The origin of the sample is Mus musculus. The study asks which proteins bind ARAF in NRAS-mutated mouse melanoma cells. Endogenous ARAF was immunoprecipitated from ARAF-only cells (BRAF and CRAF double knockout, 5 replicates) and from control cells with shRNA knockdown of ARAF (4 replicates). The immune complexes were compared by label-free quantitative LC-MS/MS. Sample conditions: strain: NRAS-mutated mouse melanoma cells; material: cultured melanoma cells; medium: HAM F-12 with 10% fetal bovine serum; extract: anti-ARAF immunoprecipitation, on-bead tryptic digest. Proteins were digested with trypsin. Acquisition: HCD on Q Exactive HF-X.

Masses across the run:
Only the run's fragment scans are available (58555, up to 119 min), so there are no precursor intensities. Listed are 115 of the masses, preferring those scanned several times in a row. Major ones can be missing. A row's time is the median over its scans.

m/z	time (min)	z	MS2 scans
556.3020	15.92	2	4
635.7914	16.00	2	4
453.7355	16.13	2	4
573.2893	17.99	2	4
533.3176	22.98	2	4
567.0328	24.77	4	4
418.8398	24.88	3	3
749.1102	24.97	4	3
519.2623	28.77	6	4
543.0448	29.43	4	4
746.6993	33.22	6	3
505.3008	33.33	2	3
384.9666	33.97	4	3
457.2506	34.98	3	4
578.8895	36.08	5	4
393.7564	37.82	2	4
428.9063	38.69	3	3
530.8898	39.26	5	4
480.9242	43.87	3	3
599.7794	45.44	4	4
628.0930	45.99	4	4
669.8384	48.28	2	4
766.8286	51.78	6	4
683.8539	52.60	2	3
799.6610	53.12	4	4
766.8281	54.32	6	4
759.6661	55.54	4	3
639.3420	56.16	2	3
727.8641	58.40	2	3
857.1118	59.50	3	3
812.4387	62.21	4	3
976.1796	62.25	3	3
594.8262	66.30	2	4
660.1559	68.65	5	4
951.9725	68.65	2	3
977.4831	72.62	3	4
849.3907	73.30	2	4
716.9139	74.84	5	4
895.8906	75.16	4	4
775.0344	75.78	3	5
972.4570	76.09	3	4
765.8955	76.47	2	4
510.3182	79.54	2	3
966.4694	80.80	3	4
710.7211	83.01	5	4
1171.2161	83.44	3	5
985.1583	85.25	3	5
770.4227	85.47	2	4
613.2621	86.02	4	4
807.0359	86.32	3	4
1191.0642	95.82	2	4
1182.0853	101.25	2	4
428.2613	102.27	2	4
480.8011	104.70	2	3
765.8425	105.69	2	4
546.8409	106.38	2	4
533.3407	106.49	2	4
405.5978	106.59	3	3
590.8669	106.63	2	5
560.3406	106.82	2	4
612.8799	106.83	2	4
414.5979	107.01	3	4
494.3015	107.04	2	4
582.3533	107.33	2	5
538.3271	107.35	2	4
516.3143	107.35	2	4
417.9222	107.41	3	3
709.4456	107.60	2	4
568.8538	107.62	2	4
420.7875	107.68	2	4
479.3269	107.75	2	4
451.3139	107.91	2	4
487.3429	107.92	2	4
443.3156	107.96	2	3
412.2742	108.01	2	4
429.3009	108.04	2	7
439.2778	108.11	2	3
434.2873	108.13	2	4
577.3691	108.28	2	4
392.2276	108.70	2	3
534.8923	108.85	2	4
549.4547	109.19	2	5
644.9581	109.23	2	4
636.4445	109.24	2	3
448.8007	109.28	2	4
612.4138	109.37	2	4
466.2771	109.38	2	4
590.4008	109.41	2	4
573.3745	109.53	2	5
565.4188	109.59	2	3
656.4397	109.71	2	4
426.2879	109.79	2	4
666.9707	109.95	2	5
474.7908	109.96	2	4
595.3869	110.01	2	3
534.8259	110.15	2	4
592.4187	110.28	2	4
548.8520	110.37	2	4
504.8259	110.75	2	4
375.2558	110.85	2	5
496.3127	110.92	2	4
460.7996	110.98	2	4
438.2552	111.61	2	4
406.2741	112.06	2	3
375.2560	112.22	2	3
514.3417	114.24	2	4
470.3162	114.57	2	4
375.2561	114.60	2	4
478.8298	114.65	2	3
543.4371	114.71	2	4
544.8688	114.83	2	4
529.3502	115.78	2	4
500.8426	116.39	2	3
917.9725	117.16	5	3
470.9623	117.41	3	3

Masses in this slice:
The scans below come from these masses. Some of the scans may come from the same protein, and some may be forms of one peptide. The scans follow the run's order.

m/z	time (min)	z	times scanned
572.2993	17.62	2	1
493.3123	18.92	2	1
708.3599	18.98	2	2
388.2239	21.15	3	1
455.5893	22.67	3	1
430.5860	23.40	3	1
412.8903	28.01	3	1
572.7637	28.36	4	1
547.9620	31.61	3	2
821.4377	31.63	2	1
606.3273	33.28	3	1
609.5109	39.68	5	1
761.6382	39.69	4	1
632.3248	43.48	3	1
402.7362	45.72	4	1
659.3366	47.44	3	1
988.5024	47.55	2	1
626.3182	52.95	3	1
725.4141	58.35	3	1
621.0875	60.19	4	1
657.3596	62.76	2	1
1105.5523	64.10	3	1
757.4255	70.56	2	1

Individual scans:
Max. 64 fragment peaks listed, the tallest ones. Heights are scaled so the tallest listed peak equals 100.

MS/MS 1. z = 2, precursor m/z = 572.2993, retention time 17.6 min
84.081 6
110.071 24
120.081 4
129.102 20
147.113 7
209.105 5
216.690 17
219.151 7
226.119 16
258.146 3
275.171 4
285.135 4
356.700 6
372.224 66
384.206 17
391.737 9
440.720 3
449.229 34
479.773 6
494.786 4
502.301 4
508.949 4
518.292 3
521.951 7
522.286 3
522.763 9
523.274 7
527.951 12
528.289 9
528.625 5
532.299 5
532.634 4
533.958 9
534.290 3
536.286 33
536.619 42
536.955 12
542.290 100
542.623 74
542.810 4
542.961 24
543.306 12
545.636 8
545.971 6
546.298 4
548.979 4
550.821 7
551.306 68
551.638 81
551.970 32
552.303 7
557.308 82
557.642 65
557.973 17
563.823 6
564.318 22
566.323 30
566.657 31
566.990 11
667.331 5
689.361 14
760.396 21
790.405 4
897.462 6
Best hit: VFHAGTQQQK
Confidence: 0.90
Next best: none close
Protein: Ubinuclein-1 (Ubn1, Q4G0F8)
Assignments: 147.113 -> y1, 275.171 -> y2, 689.361 -> y6, 760.396 -> y7, 897.462 -> y8, 449.229 -> y8 2+, 522.763 -> y9 2+, 384.206 -> b3, 129.102 -> y1-H2O, 258.146 -> y2-NH3, 440.720 -> y8-NH3 2+, 219.151 -> a2, 84.081 -> Imm-K-NH3, 110.071 -> Imm-H, 120.081 -> Imm-F

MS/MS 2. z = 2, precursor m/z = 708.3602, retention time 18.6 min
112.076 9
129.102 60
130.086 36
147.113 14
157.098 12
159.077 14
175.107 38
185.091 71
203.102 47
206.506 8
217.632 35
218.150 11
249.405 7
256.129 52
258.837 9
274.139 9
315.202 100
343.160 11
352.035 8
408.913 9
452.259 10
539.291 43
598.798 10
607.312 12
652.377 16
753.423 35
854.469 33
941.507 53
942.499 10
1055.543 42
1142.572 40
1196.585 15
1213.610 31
Best hit: TTASNSTTISHPAK
Confidence: 0.99
Next best: none close
Protein: Ubinuclein-1 (Ubn1, Q4G0F8)
Assignments: 147.113 -> y1, 218.150 -> y2, 315.202 -> y3, 452.259 -> y4, 539.291 -> y5, 652.377 -> y6, 753.423 -> y7, 854.469 -> y8, 941.507 -> y9, 1055.543 -> y10, 1142.572 -> y11, 1213.610 -> y12, 607.312 -> y12 2+, 203.102 -> b2, 274.139 -> b3, 129.102 -> y1-H2O, 130.086 -> y1-NH3, 1196.585 -> y12-NH3, 598.798 -> y12-NH3 2+, 185.091 -> b2-H2O, 256.129 -> b3-H2O, 343.160 -> b4-H2O, 175.107 -> a2, 159.077 -> int(AS)

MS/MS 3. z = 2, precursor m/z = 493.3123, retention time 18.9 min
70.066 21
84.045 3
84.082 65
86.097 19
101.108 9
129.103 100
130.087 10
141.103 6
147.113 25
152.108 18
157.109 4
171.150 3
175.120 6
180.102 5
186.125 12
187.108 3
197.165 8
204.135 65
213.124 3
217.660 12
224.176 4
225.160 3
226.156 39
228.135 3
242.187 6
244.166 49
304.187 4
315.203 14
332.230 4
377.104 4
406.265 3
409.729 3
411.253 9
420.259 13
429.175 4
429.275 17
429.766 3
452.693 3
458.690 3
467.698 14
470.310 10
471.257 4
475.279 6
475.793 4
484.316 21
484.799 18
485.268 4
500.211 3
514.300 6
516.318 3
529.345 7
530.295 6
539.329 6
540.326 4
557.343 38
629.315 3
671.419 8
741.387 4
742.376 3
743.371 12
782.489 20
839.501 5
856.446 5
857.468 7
Best hit: RSLLSPKGK
Confidence: 0.99
Next best: none close
Protein: Protein FAM98A (Fam98a, Q3TJZ6)
Assignments: 147.113 -> y1, 204.135 -> y2, 332.230 -> y3, 516.318 -> y5, 315.203 -> y6 2+, 470.310 -> b4, 557.343 -> b5, 782.489 -> b7, 420.259 -> b8 2+, 129.103 -> y1-H2O, 130.087 -> y1-NH3, 186.125 -> y2-H2O, 187.108 -> y2-NH3, 539.329 -> b5-H2O, 411.253 -> b8-H2O 2+, 529.345 -> a5, 484.799 -> parent-NH3 2+, 70.066 -> Imm-P, 84.082 -> Imm-K-NH3, 86.097 -> Imm-L/I, 101.108 -> Imm-K
Likely interfering peptide: KLNDAQAPK (2+), giving 242.187 -> b2, 244.166 -> y2, 471.257 -> b4, 514.300 -> y5, 741.387 -> b7, 743.371 -> y7

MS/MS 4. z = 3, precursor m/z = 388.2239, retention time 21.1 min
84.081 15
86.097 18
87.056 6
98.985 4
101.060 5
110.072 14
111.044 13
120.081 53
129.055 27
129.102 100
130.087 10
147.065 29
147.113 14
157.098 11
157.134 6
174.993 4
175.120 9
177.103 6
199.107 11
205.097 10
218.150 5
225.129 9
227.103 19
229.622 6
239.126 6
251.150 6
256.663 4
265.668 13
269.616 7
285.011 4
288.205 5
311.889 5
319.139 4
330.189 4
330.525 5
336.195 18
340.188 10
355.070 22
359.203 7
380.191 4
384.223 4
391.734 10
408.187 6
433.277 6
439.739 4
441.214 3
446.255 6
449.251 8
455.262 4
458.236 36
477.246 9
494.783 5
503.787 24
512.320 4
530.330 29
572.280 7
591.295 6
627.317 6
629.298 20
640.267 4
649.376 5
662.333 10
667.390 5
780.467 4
Best hit: GVPELHPSKAK
Confidence: 0.99
Next best: none close
Protein: Ubinuclein-1 (Ubn1, Q4G0F8)
Assignments: 147.113 -> y1, 218.150 -> y2, 433.277 -> y4, 530.330 -> y5, 265.668 -> y5 2+, 667.390 -> y6, 780.467 -> y7, 455.262 -> y8 2+, 503.787 -> y9 2+, 336.195 -> y9 3+, 157.098 -> b2, 130.087 -> y1-NH3, 512.320 -> y5-H2O, 256.663 -> y5-H2O 2+, 649.376 -> y6-H2O, 446.255 -> y8-H2O 2+, 494.783 -> y9-H2O 2+, 129.102 -> a2, 340.188 -> int(PEL), 380.191 -> int(ELH), 384.223 -> int(PSKA), 477.246 -> int(PELH), 84.081 -> Imm-K-NH3, 86.097 -> Imm-L/I, 110.072 -> Imm-H
Likely interfering peptide: FGNPGER (2+), giving 175.120 -> y1, 205.097 -> b2, 319.139 -> b3, 458.236 -> y4, 572.280 -> y5, 629.298 -> y6

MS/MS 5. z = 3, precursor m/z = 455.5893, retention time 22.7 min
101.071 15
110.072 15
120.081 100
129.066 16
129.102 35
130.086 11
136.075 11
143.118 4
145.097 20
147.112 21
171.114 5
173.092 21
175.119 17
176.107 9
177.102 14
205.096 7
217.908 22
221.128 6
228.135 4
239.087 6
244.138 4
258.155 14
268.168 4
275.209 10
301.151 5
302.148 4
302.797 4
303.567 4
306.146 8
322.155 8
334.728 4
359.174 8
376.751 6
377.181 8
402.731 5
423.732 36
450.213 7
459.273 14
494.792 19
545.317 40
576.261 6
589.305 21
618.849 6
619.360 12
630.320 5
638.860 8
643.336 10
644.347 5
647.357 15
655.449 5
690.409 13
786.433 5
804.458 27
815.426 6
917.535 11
Best hit: AGFTALNASKEKK
Confidence: 0.99
Next best: none close
Protein: Ubinuclein-1 (Ubn1, Q4G0F8)
Assignments: 147.112 -> y1, 275.209 -> y2, 690.409 -> y6, 804.458 -> y7, 402.731 -> y7 2+, 917.535 -> y8, 459.273 -> y8 2+, 494.792 -> y9 2+, 545.317 -> y10 2+, 618.849 -> y11 2+, 647.357 -> y12 2+, 129.066 -> b2, 377.181 -> b4, 129.102 -> y1-H2O, 130.086 -> y1-NH3, 359.174 -> b4-H2O, 101.071 -> a2, 145.097 -> int(TA-CO), 173.092 -> int(TA), 177.102 -> int(GF-CO), 205.096 -> int(GF), 228.135 -> int(LN), 306.146 -> int(GFT), 120.081 -> Imm-F

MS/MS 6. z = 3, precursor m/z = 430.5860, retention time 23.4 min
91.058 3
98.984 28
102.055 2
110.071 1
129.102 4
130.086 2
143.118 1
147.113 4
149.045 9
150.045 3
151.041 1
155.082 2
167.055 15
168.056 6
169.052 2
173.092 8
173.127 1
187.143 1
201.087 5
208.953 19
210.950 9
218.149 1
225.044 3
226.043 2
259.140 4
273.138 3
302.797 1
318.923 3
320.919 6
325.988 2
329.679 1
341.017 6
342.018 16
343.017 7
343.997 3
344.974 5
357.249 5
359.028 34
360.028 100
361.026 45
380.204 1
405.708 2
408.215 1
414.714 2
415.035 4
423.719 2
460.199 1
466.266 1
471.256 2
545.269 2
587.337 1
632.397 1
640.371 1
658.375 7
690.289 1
Best hit: RGHGHLTSLLAK
Confidence: 0.90
Next best: none close
Protein: Ubinuclein-1 (Ubn1, Q4G0F8)
Assignments: 147.113 -> y1, 218.149 -> y2, 632.397 -> y6, 545.269 -> b5, 273.138 -> b5 2+, 329.679 -> b6 2+, 380.204 -> b7 2+, 423.719 -> b8 2+, 129.102 -> y1-H2O, 130.086 -> y1-NH3, 414.714 -> b8-H2O 2+, 471.256 -> b9-H2O 2+, 110.071 -> Imm-H

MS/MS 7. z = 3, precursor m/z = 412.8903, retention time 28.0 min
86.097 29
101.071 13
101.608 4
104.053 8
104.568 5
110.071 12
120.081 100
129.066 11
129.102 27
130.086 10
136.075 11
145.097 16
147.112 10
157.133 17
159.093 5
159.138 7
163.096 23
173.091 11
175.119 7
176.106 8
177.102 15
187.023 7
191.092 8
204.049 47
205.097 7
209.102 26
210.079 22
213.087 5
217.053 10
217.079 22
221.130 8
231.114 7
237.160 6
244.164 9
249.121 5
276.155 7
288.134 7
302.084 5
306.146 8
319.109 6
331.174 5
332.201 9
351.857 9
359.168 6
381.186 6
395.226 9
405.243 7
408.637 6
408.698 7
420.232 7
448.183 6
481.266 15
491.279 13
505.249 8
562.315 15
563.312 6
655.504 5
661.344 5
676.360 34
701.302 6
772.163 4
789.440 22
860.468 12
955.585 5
Relative to scan 5, this peptide measures about 128.10 Da lighter. The peaks in common include scan 5's b2 and y1. Moved by the same mass, divided by the ion's charge: that scan's y6 to 562.315 (y5 here), y7 to 676.360 (y6 here), y8 to 789.440 (y7 here), y8 2+ to 395.226 (y7 2+ here).
Best hit: AGFTALNASKEK
Confidence: 0.99
Next best: none close
Protein: Ubinuclein-1 (Ubn1, Q4G0F8)
Assignments: 147.112 -> y1, 276.155 -> y2, 491.279 -> y4, 562.315 -> y5, 676.360 -> y6, 789.440 -> y7, 395.226 -> y7 2+, 860.468 -> y8, 129.066 -> b2, 481.266 -> b10 2+, 129.102 -> y1-H2O, 130.086 -> y1-NH3, 359.168 -> b4-H2O, 101.071 -> a2, 288.134 -> int(GFT-H2O), 306.146 -> int(GFT), 86.097 -> Imm-L/I, 120.081 -> Imm-F

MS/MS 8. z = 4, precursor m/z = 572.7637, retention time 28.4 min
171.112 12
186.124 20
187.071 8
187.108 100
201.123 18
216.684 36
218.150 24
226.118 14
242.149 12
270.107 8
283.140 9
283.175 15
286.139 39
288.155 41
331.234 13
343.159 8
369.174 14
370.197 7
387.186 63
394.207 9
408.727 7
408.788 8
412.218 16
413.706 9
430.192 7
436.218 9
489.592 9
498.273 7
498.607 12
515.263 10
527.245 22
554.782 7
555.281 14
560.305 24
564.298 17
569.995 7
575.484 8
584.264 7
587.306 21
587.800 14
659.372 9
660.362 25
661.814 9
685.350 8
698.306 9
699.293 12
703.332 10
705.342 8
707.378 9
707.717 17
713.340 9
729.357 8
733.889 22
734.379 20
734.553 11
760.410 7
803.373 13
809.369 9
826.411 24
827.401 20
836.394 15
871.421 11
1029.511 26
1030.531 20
Best hit: GQAFHATMPASSGSSPASSSSAHK
Confidence: 0.60
Next best: none close
Protein: Ubinuclein-1 (Ubn1, Q4G0F8), if the peptide is right
Assignments: 703.332 -> y7, 871.421 -> y9, 436.218 -> y9 2+, 713.340 -> b7

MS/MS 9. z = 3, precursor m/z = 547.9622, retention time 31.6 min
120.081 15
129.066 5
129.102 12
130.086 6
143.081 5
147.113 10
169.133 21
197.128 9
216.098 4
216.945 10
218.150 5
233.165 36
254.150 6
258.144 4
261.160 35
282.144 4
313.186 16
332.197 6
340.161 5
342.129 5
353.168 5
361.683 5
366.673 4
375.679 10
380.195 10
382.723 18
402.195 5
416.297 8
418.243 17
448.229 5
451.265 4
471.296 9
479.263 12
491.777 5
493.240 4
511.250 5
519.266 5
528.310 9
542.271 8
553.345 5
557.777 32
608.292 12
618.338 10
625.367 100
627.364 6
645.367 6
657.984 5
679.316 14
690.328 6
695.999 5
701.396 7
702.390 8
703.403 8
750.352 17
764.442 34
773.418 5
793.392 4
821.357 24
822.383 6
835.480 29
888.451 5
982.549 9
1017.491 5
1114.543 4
Best hit: TSHGPQAAAPVPGPQVK
Confidence: 0.90
Next best: none close
Protein: Ubinuclein-1 (Ubn1, Q4G0F8)
Assignments: 147.113 -> y1, 471.296 -> y4, 528.310 -> y5, 625.367 -> y6, 313.186 -> y6 2+, 679.316 -> b7, 340.161 -> b7 2+, 750.352 -> b8, 375.679 -> b8 2+, 557.777 -> b12 2+, 129.102 -> y1-H2O, 130.086 -> y1-NH3, 366.673 -> b8-H2O 2+, 402.195 -> b9-H2O 2+, 690.328 -> b15-NH3 2+, 254.150 -> int(VPG), 380.195 -> int(PGPQ), 479.263 -> int(PGPQV)
Likely interfering peptide: IFAPNHVVAK (2+), giving 218.150 -> y2, 261.160 -> b2, 332.197 -> b3, 553.345 -> y5, 764.442 -> y7, 835.480 -> y8, 982.549 -> y9

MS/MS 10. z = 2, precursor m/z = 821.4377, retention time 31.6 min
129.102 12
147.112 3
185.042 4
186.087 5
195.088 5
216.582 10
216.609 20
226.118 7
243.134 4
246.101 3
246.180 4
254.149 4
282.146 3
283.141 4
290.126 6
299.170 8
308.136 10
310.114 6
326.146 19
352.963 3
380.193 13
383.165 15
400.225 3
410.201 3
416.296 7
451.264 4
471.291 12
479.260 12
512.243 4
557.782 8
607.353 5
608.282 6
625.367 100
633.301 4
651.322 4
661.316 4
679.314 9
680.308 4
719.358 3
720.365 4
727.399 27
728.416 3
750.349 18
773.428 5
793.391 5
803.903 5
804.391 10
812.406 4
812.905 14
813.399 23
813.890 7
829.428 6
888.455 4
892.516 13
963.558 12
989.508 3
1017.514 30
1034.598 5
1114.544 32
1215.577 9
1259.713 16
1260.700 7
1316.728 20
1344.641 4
Same neutral mass as scan 9, in a different charge state and at about the same time. The peaks in common include scan 9's b7, b8, b12 2+, y1, y4 and y6.
Best hit: TSHGPQAAAPVPGPQVK
Confidence: 0.99
Next best: none close
Protein: Ubinuclein-1 (Ubn1, Q4G0F8)
Assignments: 147.112 -> y1, 246.180 -> y2, 471.291 -> y4, 625.367 -> y6, 892.516 -> y9, 963.558 -> y10, 1034.598 -> y11, 1259.713 -> y13, 1316.728 -> y14, 727.399 -> y15 2+, 326.146 -> b3, 383.165 -> b4, 608.282 -> b6, 679.314 -> b7, 750.349 -> b8, 1017.514 -> b11, 1114.544 -> b12, 557.782 -> b12 2+, 129.102 -> y1-H2O, 308.136 -> b3-H2O, 651.322 -> a7, 989.508 -> a11, 195.088 -> int(HG), 226.118 -> int(PQ), 254.149 -> int(VPG), 283.141 -> int(GPQ), 380.193 -> int(PGPQ), 479.260 -> int(PGPQV)

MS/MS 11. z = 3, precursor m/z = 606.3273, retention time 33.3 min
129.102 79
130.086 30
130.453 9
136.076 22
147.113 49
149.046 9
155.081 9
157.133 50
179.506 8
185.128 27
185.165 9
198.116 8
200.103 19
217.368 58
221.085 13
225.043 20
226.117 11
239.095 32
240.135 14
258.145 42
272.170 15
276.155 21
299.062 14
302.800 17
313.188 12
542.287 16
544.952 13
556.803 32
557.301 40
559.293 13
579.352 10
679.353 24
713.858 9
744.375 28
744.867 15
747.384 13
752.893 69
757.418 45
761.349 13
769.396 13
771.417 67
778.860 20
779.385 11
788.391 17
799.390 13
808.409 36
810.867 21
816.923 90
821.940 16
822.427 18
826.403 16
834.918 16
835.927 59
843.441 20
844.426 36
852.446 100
Best hit: LAQFIGNRRELNEEK
Confidence: 0.90
Next best: none close
Protein: Nucleolar protein 56 (Nop56, Q9D6Z1)
Assignments: 147.113 -> y1, 276.155 -> y2, 679.353 -> y11 2+, 752.893 -> y12 2+, 816.923 -> y13 2+, 544.952 -> y13 3+, 852.446 -> y14 2+, 185.128 -> b2, 313.188 -> b3, 771.417 -> b13 2+, 835.927 -> b14 2+, 129.102 -> y1-H2O, 130.086 -> y1-NH3, 258.145 -> y2-H2O, 744.375 -> y12-NH3 2+, 808.409 -> y13-NH3 2+, 843.441 -> y14-H2O 2+, 157.133 -> a2, 200.103 -> int(AQ)

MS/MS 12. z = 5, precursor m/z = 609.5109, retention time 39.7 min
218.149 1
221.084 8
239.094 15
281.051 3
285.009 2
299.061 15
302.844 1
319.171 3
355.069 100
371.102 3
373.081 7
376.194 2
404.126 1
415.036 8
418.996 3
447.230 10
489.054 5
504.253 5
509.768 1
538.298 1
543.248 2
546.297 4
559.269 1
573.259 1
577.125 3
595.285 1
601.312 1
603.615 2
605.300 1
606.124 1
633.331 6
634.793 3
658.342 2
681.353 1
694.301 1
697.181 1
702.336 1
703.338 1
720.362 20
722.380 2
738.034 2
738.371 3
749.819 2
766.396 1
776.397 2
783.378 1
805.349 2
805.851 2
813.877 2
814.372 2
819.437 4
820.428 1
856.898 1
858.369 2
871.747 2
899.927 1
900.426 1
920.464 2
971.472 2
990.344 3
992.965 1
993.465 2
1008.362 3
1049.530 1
Best hit: KVSVPSGQHGGPTTLLSEHQGGGLNTGANSR
Confidence: 0.60
Next best: none close
Protein: Ubinuclein-1 (Ubn1, Q4G0F8), if the peptide is right
Assignments: 376.194 -> y3, 447.230 -> y4, 504.253 -> y5, 605.300 -> y6, 1049.530 -> b21 2+, 738.034 -> b23 3+, 766.396 -> b8-NH3, 658.342 -> b14-H2O 2+, 738.371 -> b23 3+ M+1

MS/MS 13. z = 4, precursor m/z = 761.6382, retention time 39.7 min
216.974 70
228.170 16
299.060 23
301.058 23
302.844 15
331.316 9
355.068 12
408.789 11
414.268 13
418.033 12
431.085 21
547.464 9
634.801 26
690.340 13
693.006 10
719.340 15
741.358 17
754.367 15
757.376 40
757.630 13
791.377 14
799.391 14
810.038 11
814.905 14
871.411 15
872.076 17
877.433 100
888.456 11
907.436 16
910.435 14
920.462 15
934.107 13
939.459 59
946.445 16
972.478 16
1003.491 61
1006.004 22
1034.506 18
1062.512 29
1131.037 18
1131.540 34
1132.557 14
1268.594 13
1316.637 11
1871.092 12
Best hit: KVSVPSGQHGGPTTLLSEHQGGGLNTGANSR
Confidence: 0.90
Next best: none close
Protein: Ubinuclein-1 (Ubn1, Q4G0F8)
Assignments: 719.340 -> y7, 946.445 -> y10, 1003.491 -> y11, 1131.540 -> y12, 1268.594 -> y13, 634.801 -> y13 2+, 799.391 -> y16 2+, 1062.512 -> y22 2+, 1131.037 -> y23 2+, 754.367 -> y23 3+, 877.433 -> y27 3+, 910.435 -> y28 3+, 939.459 -> y29 3+, 972.478 -> y30 3+, 228.170 -> b2, 414.268 -> b4, 888.456 -> b18 2+, 1316.637 -> b14-NH3, 757.376 -> parent-NH3 4+, 757.630 -> parent-NH3 4+ M+1

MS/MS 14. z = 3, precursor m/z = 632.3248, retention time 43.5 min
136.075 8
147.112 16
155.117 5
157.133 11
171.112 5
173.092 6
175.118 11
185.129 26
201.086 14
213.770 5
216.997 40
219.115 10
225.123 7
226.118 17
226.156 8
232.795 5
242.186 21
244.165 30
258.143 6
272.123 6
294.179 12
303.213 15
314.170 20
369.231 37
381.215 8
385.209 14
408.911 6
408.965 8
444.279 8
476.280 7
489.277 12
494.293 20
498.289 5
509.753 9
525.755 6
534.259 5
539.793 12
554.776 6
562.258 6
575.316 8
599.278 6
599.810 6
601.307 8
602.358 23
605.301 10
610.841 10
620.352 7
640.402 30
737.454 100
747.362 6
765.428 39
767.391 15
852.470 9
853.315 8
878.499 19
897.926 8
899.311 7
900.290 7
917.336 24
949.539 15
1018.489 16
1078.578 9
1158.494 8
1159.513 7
Best hit: LKPQENGM[Oxidation]EDPPVSLPK
Confidence: 0.99
Next best: none close
Protein: Nucleolar protein 56 (Nop56, Q9D6Z1)
Assignments: 147.112 -> y1, 244.165 -> y2, 444.279 -> y4, 640.402 -> y6, 737.454 -> y7, 369.231 -> y7 2+, 852.470 -> y8, 242.186 -> b2, 767.391 -> b7, 1158.494 -> b10, 226.156 -> y2-H2O, 294.179 -> int(PPV), 494.293 -> int(PPVSL)
Likely interfering peptide: LAEALYIADRK (2+), giving 185.129 -> b2, 303.213 -> y2, 314.170 -> b3, 385.209 -> b4, 489.277 -> y4, 498.289 -> b5, 602.358 -> y5, 765.428 -> y6, 949.539 -> y8, 1078.578 -> y9

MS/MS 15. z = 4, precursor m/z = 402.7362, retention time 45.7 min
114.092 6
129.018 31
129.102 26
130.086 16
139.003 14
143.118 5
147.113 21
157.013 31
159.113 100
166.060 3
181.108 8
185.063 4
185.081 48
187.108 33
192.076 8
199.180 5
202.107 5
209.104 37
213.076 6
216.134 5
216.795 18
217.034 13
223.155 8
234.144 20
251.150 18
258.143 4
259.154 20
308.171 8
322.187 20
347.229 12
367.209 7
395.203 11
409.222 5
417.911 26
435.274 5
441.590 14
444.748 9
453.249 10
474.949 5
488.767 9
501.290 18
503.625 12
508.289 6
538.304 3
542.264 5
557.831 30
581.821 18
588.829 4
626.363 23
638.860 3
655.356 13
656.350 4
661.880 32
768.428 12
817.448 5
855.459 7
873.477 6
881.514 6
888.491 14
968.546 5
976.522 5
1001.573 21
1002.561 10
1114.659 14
Best hit: VSVAHLLAARQDLSK
Confidence: 0.99
Next best: none close
Protein: Protein FAM98A (Fam98a, Q3TJZ6)
Assignments: 147.113 -> y1, 234.144 -> y2, 347.229 -> y3, 817.448 -> y7, 888.491 -> y8, 444.748 -> y8 2+, 1001.573 -> y9, 501.290 -> y9 2+, 1114.659 -> y10, 557.831 -> y10 2+, 626.363 -> y11 2+, 417.911 -> y11 3+, 661.880 -> y12 2+, 441.590 -> y12 3+, 503.625 -> y14 3+, 187.108 -> b2, 129.102 -> y1-H2O, 130.086 -> y1-NH3, 216.134 -> y2-H2O, 159.113 -> a2, 181.108 -> int(AH-CO), 209.104 -> int(AH), 223.155 -> int(HL-CO), 251.150 -> int(HL), 258.143 -> int(SVA), 308.171 -> int(VAH), 322.187 -> int(AHL), 395.203 -> int(SVAH), 435.274 -> int(AHLL)

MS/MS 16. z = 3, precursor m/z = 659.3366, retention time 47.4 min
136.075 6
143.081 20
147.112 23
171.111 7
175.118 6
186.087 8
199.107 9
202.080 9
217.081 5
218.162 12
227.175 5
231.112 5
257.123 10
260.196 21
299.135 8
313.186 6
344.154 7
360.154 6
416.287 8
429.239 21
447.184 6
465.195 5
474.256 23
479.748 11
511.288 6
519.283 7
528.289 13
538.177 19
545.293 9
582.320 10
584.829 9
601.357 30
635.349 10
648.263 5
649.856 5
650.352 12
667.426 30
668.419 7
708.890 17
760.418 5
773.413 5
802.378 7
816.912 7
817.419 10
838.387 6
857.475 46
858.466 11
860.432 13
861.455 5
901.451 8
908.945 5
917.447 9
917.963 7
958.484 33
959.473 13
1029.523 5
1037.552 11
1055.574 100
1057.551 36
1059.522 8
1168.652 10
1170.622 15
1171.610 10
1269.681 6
Best hit: AANSSEFTLPTPSKAPTEK
Confidence: 0.99
Next best: none close
Protein: Ubinuclein-1 (Ubn1, Q4G0F8)
Assignments: 147.112 -> y1, 474.256 -> y4, 545.293 -> y5, 760.418 -> y7, 857.475 -> y8, 429.239 -> y8 2+, 1055.574 -> y10, 528.289 -> y10 2+, 1168.652 -> y11, 584.829 -> y11 2+, 1269.681 -> y12, 635.349 -> y12 2+, 708.890 -> y13 2+, 773.413 -> y14 2+, 816.912 -> y15 2+, 860.432 -> y16 2+, 917.447 -> y17 2+, 143.081 -> b2, 257.123 -> b3, 344.154 -> b4, 1037.552 -> y10-H2O, 519.283 -> y10-H2O 2+, 908.945 -> y17-NH3 2+, 171.111 -> int(PT-CO), 186.087 -> int(AN), 199.107 -> int(PT), 202.080 -> int(NS), 217.081 -> int(SE), 313.186 -> int(PSK), 465.195 -> int(SEFT), 511.288 -> int(PTPSK), 582.320 -> int(PTPSKA), 817.419 -> y15 2+ M+1

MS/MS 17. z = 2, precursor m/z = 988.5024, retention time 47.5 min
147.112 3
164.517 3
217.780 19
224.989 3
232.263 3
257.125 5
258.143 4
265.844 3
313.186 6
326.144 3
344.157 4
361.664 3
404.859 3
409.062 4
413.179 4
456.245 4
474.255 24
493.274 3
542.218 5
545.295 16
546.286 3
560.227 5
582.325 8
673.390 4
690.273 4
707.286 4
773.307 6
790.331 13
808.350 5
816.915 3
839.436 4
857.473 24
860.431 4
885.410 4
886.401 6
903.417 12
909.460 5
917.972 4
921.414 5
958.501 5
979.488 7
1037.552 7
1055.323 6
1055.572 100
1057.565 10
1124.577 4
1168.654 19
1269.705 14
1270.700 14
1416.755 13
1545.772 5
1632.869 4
The same neutral mass as scan 16, at another charge and at about the same time. Recurring here: scan 16's y4, y5, y8, y10, y11, y12, y15 2+ and y16 2+.
Best hit: AANSSEFTLPTPSKAPTEK
Confidence: 0.99
Next best: none close
Protein: Ubinuclein-1 (Ubn1, Q4G0F8)
Assignments: 147.112 -> y1, 474.255 -> y4, 545.295 -> y5, 673.390 -> y6, 857.473 -> y8, 1055.572 -> y10, 1168.654 -> y11, 1269.705 -> y12, 1416.755 -> y13, 1632.869 -> y15, 816.915 -> y15 2+, 860.431 -> y16 2+, 257.125 -> b3, 344.157 -> b4, 560.227 -> b6, 707.286 -> b7, 808.350 -> b8, 921.414 -> b9, 258.143 -> y2-H2O, 456.245 -> y4-H2O, 1037.552 -> y10-H2O, 326.144 -> b4-H2O, 413.179 -> b5-H2O, 542.218 -> b6-H2O, 690.273 -> b7-NH3, 790.331 -> b8-H2O, 903.417 -> b9-H2O, 979.488 -> parent-H2O 2+, 313.186 -> int(PSK), 582.325 -> int(PTPSKA), 1270.700 -> y12 M+1

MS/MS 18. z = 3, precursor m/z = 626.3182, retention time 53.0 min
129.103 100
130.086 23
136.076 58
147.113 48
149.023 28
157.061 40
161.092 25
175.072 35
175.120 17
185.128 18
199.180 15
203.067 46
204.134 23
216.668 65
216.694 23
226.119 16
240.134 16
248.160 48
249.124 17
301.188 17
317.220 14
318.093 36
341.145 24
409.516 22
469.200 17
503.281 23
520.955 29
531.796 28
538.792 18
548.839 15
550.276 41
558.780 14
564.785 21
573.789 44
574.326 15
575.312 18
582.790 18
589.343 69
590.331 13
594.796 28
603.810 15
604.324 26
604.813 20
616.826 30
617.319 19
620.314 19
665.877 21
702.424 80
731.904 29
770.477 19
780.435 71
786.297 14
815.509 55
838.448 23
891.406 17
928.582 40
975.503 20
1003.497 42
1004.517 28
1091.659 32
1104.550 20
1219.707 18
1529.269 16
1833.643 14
Best hit: SDDPDQQYLILNTARK
Confidence: 0.99
Next best: none close
Protein: Vacuolar protein sorting-associated protein 35 (Vps35, Q9EQH3)
Assignments: 147.113 -> y1, 589.343 -> y5, 702.424 -> y6, 815.509 -> y7, 928.582 -> y8, 1091.659 -> y9, 1219.707 -> y10, 731.904 -> y12 2+, 780.435 -> y13 2+, 203.067 -> b2, 318.093 -> b3, 786.297 -> b7, 129.103 -> y1-H2O, 130.086 -> y1-NH3, 665.877 -> y11-NH3 2+, 175.072 -> a2, 620.314 -> parent-H2O 3+, 341.145 -> int(PDQ), 136.076 -> Imm-Y

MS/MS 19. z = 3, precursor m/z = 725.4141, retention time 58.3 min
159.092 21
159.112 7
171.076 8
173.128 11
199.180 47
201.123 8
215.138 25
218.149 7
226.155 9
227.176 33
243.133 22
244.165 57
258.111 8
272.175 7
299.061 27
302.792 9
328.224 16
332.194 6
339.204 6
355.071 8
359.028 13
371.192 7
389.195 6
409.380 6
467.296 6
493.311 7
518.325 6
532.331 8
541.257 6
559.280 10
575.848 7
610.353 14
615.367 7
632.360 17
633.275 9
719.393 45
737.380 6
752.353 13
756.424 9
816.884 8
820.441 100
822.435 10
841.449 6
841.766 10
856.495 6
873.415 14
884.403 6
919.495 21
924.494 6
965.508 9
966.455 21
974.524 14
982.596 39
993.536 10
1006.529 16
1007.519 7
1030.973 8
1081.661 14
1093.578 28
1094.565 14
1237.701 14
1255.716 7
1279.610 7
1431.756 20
Best hit: LLTSSLKPAAVSSVTSSTSLPK
Confidence: 0.99
Next best: none close
Protein: Ubinuclein-1 (Ubn1, Q4G0F8)
Assignments: 244.165 -> y2, 632.360 -> y6, 719.393 -> y7, 820.441 -> y8, 919.495 -> y9, 1006.529 -> y10, 1093.578 -> y11, 1431.756 -> y15, 974.524 -> y20 2+, 227.176 -> b2, 328.224 -> b3, 615.367 -> b6, 982.596 -> b10, 1081.661 -> b11, 1255.716 -> b13, 226.155 -> y2-H2O, 532.331 -> b11-H2O 2+, 575.848 -> b12-H2O 2+, 1237.701 -> b13-H2O, 199.180 -> a2, 173.128 -> int(SL-CO), 201.123 -> int(SL), 215.138 -> int(LT), 339.204 -> int(PAAV)

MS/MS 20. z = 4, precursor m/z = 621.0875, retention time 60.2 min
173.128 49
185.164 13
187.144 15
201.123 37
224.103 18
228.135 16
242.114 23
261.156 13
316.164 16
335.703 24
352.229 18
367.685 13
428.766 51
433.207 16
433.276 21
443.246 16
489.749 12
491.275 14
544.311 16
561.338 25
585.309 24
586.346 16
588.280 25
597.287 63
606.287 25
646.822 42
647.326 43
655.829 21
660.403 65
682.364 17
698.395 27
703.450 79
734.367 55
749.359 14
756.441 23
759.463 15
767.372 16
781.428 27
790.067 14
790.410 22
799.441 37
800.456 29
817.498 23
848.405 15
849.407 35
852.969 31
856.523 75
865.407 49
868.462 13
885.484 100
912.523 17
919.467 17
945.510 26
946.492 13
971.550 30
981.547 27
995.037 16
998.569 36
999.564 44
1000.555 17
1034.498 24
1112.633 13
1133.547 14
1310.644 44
Best hit: [Acetyl]-SEPHRVQFTSVPGSLNPAFLKK
Confidence: 0.60
Next best: none close
Protein: Ubinuclein-1 (Ubn1, Q4G0F8), if the peptide is right
Assignments: 703.450 -> y6, 352.229 -> y6 2+, 817.498 -> y7, 586.346 -> y11 2+, 1310.644 -> b11, 655.829 -> b11 2+, 597.287 -> b10-H2O 2+, 646.822 -> b11-H2O 2+, 767.372 -> b14-H2O 2+, 224.103 -> int(PGS-H2O), 242.114 -> int(PGS), 316.164 -> int(PAF), 647.326 -> b11-H2O 2+ M+1
Likely interfering peptide: VTNRNITLSLVANPSHLEAVDPVVQGKTK (5+), giving 201.123 -> b2, 433.276 -> y4, 561.338 -> y5, 585.309 -> b5, 660.403 -> y6, 698.395 -> b6, 799.441 -> b7, 856.523 -> y8, 912.523 -> b8, 971.550 -> y9, 999.564 -> b9

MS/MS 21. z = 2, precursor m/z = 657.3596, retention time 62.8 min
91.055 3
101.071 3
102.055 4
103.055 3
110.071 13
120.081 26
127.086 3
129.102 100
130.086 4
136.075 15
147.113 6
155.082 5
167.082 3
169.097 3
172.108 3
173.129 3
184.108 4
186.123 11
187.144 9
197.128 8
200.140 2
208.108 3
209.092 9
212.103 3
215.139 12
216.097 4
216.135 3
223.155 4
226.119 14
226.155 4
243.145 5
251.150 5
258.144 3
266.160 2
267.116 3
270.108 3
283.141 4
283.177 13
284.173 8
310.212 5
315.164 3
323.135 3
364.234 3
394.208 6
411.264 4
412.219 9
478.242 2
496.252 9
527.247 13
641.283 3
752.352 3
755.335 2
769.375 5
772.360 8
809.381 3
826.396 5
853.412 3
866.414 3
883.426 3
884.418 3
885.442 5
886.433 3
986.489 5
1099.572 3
Best hit: ITLTLFEPDHK
Confidence: 0.99
Next best: none close
Protein: Ubinuclein-1 (Ubn1, Q4G0F8)
Assignments: 147.113 -> y1, 284.173 -> y2, 496.252 -> y4, 772.360 -> y6, 885.442 -> y7, 986.489 -> y8, 1099.572 -> y9, 215.139 -> b2, 129.102 -> y1-H2O, 130.086 -> y1-NH3, 266.160 -> y2-H2O, 478.242 -> y4-H2O, 755.335 -> y6-NH3, 197.128 -> b2-H2O, 310.212 -> b3-H2O, 411.264 -> b4-H2O, 187.144 -> a2, 102.055 -> Imm-E, 110.071 -> Imm-H, 120.081 -> Imm-F

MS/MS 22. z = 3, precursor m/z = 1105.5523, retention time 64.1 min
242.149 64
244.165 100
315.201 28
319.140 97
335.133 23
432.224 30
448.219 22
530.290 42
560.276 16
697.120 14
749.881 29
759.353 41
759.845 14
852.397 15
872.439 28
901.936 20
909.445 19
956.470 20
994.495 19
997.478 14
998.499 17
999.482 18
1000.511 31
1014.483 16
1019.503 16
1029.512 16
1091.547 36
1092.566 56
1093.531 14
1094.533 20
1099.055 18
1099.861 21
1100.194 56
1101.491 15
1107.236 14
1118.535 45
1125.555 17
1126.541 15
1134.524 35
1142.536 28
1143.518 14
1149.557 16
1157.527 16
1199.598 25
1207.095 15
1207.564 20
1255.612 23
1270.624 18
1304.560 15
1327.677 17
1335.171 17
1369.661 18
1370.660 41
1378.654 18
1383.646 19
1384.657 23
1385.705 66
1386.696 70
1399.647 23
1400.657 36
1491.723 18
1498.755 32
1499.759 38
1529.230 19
Best hit: no reliable match

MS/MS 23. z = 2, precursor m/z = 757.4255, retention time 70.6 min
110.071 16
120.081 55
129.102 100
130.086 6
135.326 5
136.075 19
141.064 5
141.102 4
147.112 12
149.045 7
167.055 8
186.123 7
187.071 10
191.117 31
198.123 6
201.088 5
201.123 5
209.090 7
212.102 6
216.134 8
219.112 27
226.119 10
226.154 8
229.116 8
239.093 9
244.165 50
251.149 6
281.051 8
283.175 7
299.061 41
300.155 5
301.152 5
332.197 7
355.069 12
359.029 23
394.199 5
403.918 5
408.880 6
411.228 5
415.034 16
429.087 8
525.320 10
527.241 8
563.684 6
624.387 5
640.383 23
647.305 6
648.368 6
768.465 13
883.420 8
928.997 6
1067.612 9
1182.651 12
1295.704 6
Best hit: AFLDAEVKPLWPK
Confidence: 0.99
Next best: none close
Protein: Ubinuclein-1 (Ubn1, Q4G0F8)
Assignments: 147.112 -> y1, 244.165 -> y2, 640.383 -> y5, 768.465 -> y6, 1067.612 -> y9, 1182.651 -> y10, 648.368 -> y11 2+, 219.112 -> b2, 332.197 -> b3, 647.305 -> b6, 129.102 -> y1-H2O, 130.086 -> y1-NH3, 226.154 -> y2-H2O, 525.320 -> y4-H2O, 191.117 -> a2, 300.155 -> int(LDA), 120.081 -> Imm-F

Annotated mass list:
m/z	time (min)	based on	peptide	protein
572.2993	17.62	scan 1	VFHAGTQQQK	Ubn1
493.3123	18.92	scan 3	RSLLSPKGK	Fam98a
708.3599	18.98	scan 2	TTASNSTTISHPAK	Ubn1
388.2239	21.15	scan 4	GVPELHPSKAK	Ubn1
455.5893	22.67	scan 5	AGFTALNASKEKK	Ubn1
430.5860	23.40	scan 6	RGHGHLTSLLAK	Ubn1
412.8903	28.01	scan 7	AGFTALNASKEK	Ubn1
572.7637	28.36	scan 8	GQAFHATMPASSGSSPASSSSAHK (uncertain)	Ubn1, if the peptide is right
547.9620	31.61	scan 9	TSHGPQAAAPVPGPQVK	Ubn1
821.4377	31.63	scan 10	TSHGPQAAAPVPGPQVK	Ubn1
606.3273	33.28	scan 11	LAQFIGNRRELNEEK	Nop56
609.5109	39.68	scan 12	KVSVPSGQHGGPTTLLSEHQGGGLNTGANSR (uncertain)	Ubn1, if the peptide is right
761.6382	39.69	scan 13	KVSVPSGQHGGPTTLLSEHQGGGLNTGANSR	Ubn1
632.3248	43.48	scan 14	LKPQENGM[Oxidation]EDPPVSLPK	Nop56
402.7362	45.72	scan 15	VSVAHLLAARQDLSK	Fam98a
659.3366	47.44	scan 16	AANSSEFTLPTPSKAPTEK	Ubn1
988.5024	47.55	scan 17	AANSSEFTLPTPSKAPTEK	Ubn1
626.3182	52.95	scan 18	SDDPDQQYLILNTARK	Vps35
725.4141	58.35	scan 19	LLTSSLKPAAVSSVTSSTSLPK	Ubn1
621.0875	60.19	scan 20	[Acetyl]-SEPHRVQFTSVPGSLNPAFLKK (uncertain)	Ubn1, if the peptide is right
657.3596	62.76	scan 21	ITLTLFEPDHK	Ubn1
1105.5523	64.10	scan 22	not assigned	-
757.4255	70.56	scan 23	AFLDAEVKPLWPK	Ubn1

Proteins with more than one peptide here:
- Scans 1, 2, 4, 5, 6, 7, 9, 10, 13, 16, 17, 19, 21 and 23: 12 peptides of Ubinuclein-1 (Ubn1, Q4G0F8). These scans cover residues 47-57, 223-235, 551-563, 577-588, 609-639, 687-705, 772-782, 789-815, 875-888 and 988-1009 of its 1135 residues. Scans 8, 12 and 20 may belong here too.
- Scans 3 and 15: 2 peptides of Protein FAM98A (Fam98a, Q3TJZ6). These scans cover residues 254-277 of its 515 residues.
- Scans 11 and 14: 2 peptides of Nucleolar protein 56 (Nop56, Q9D6Z1). These scans cover residues 213-227 and 484-500 of its 580 residues.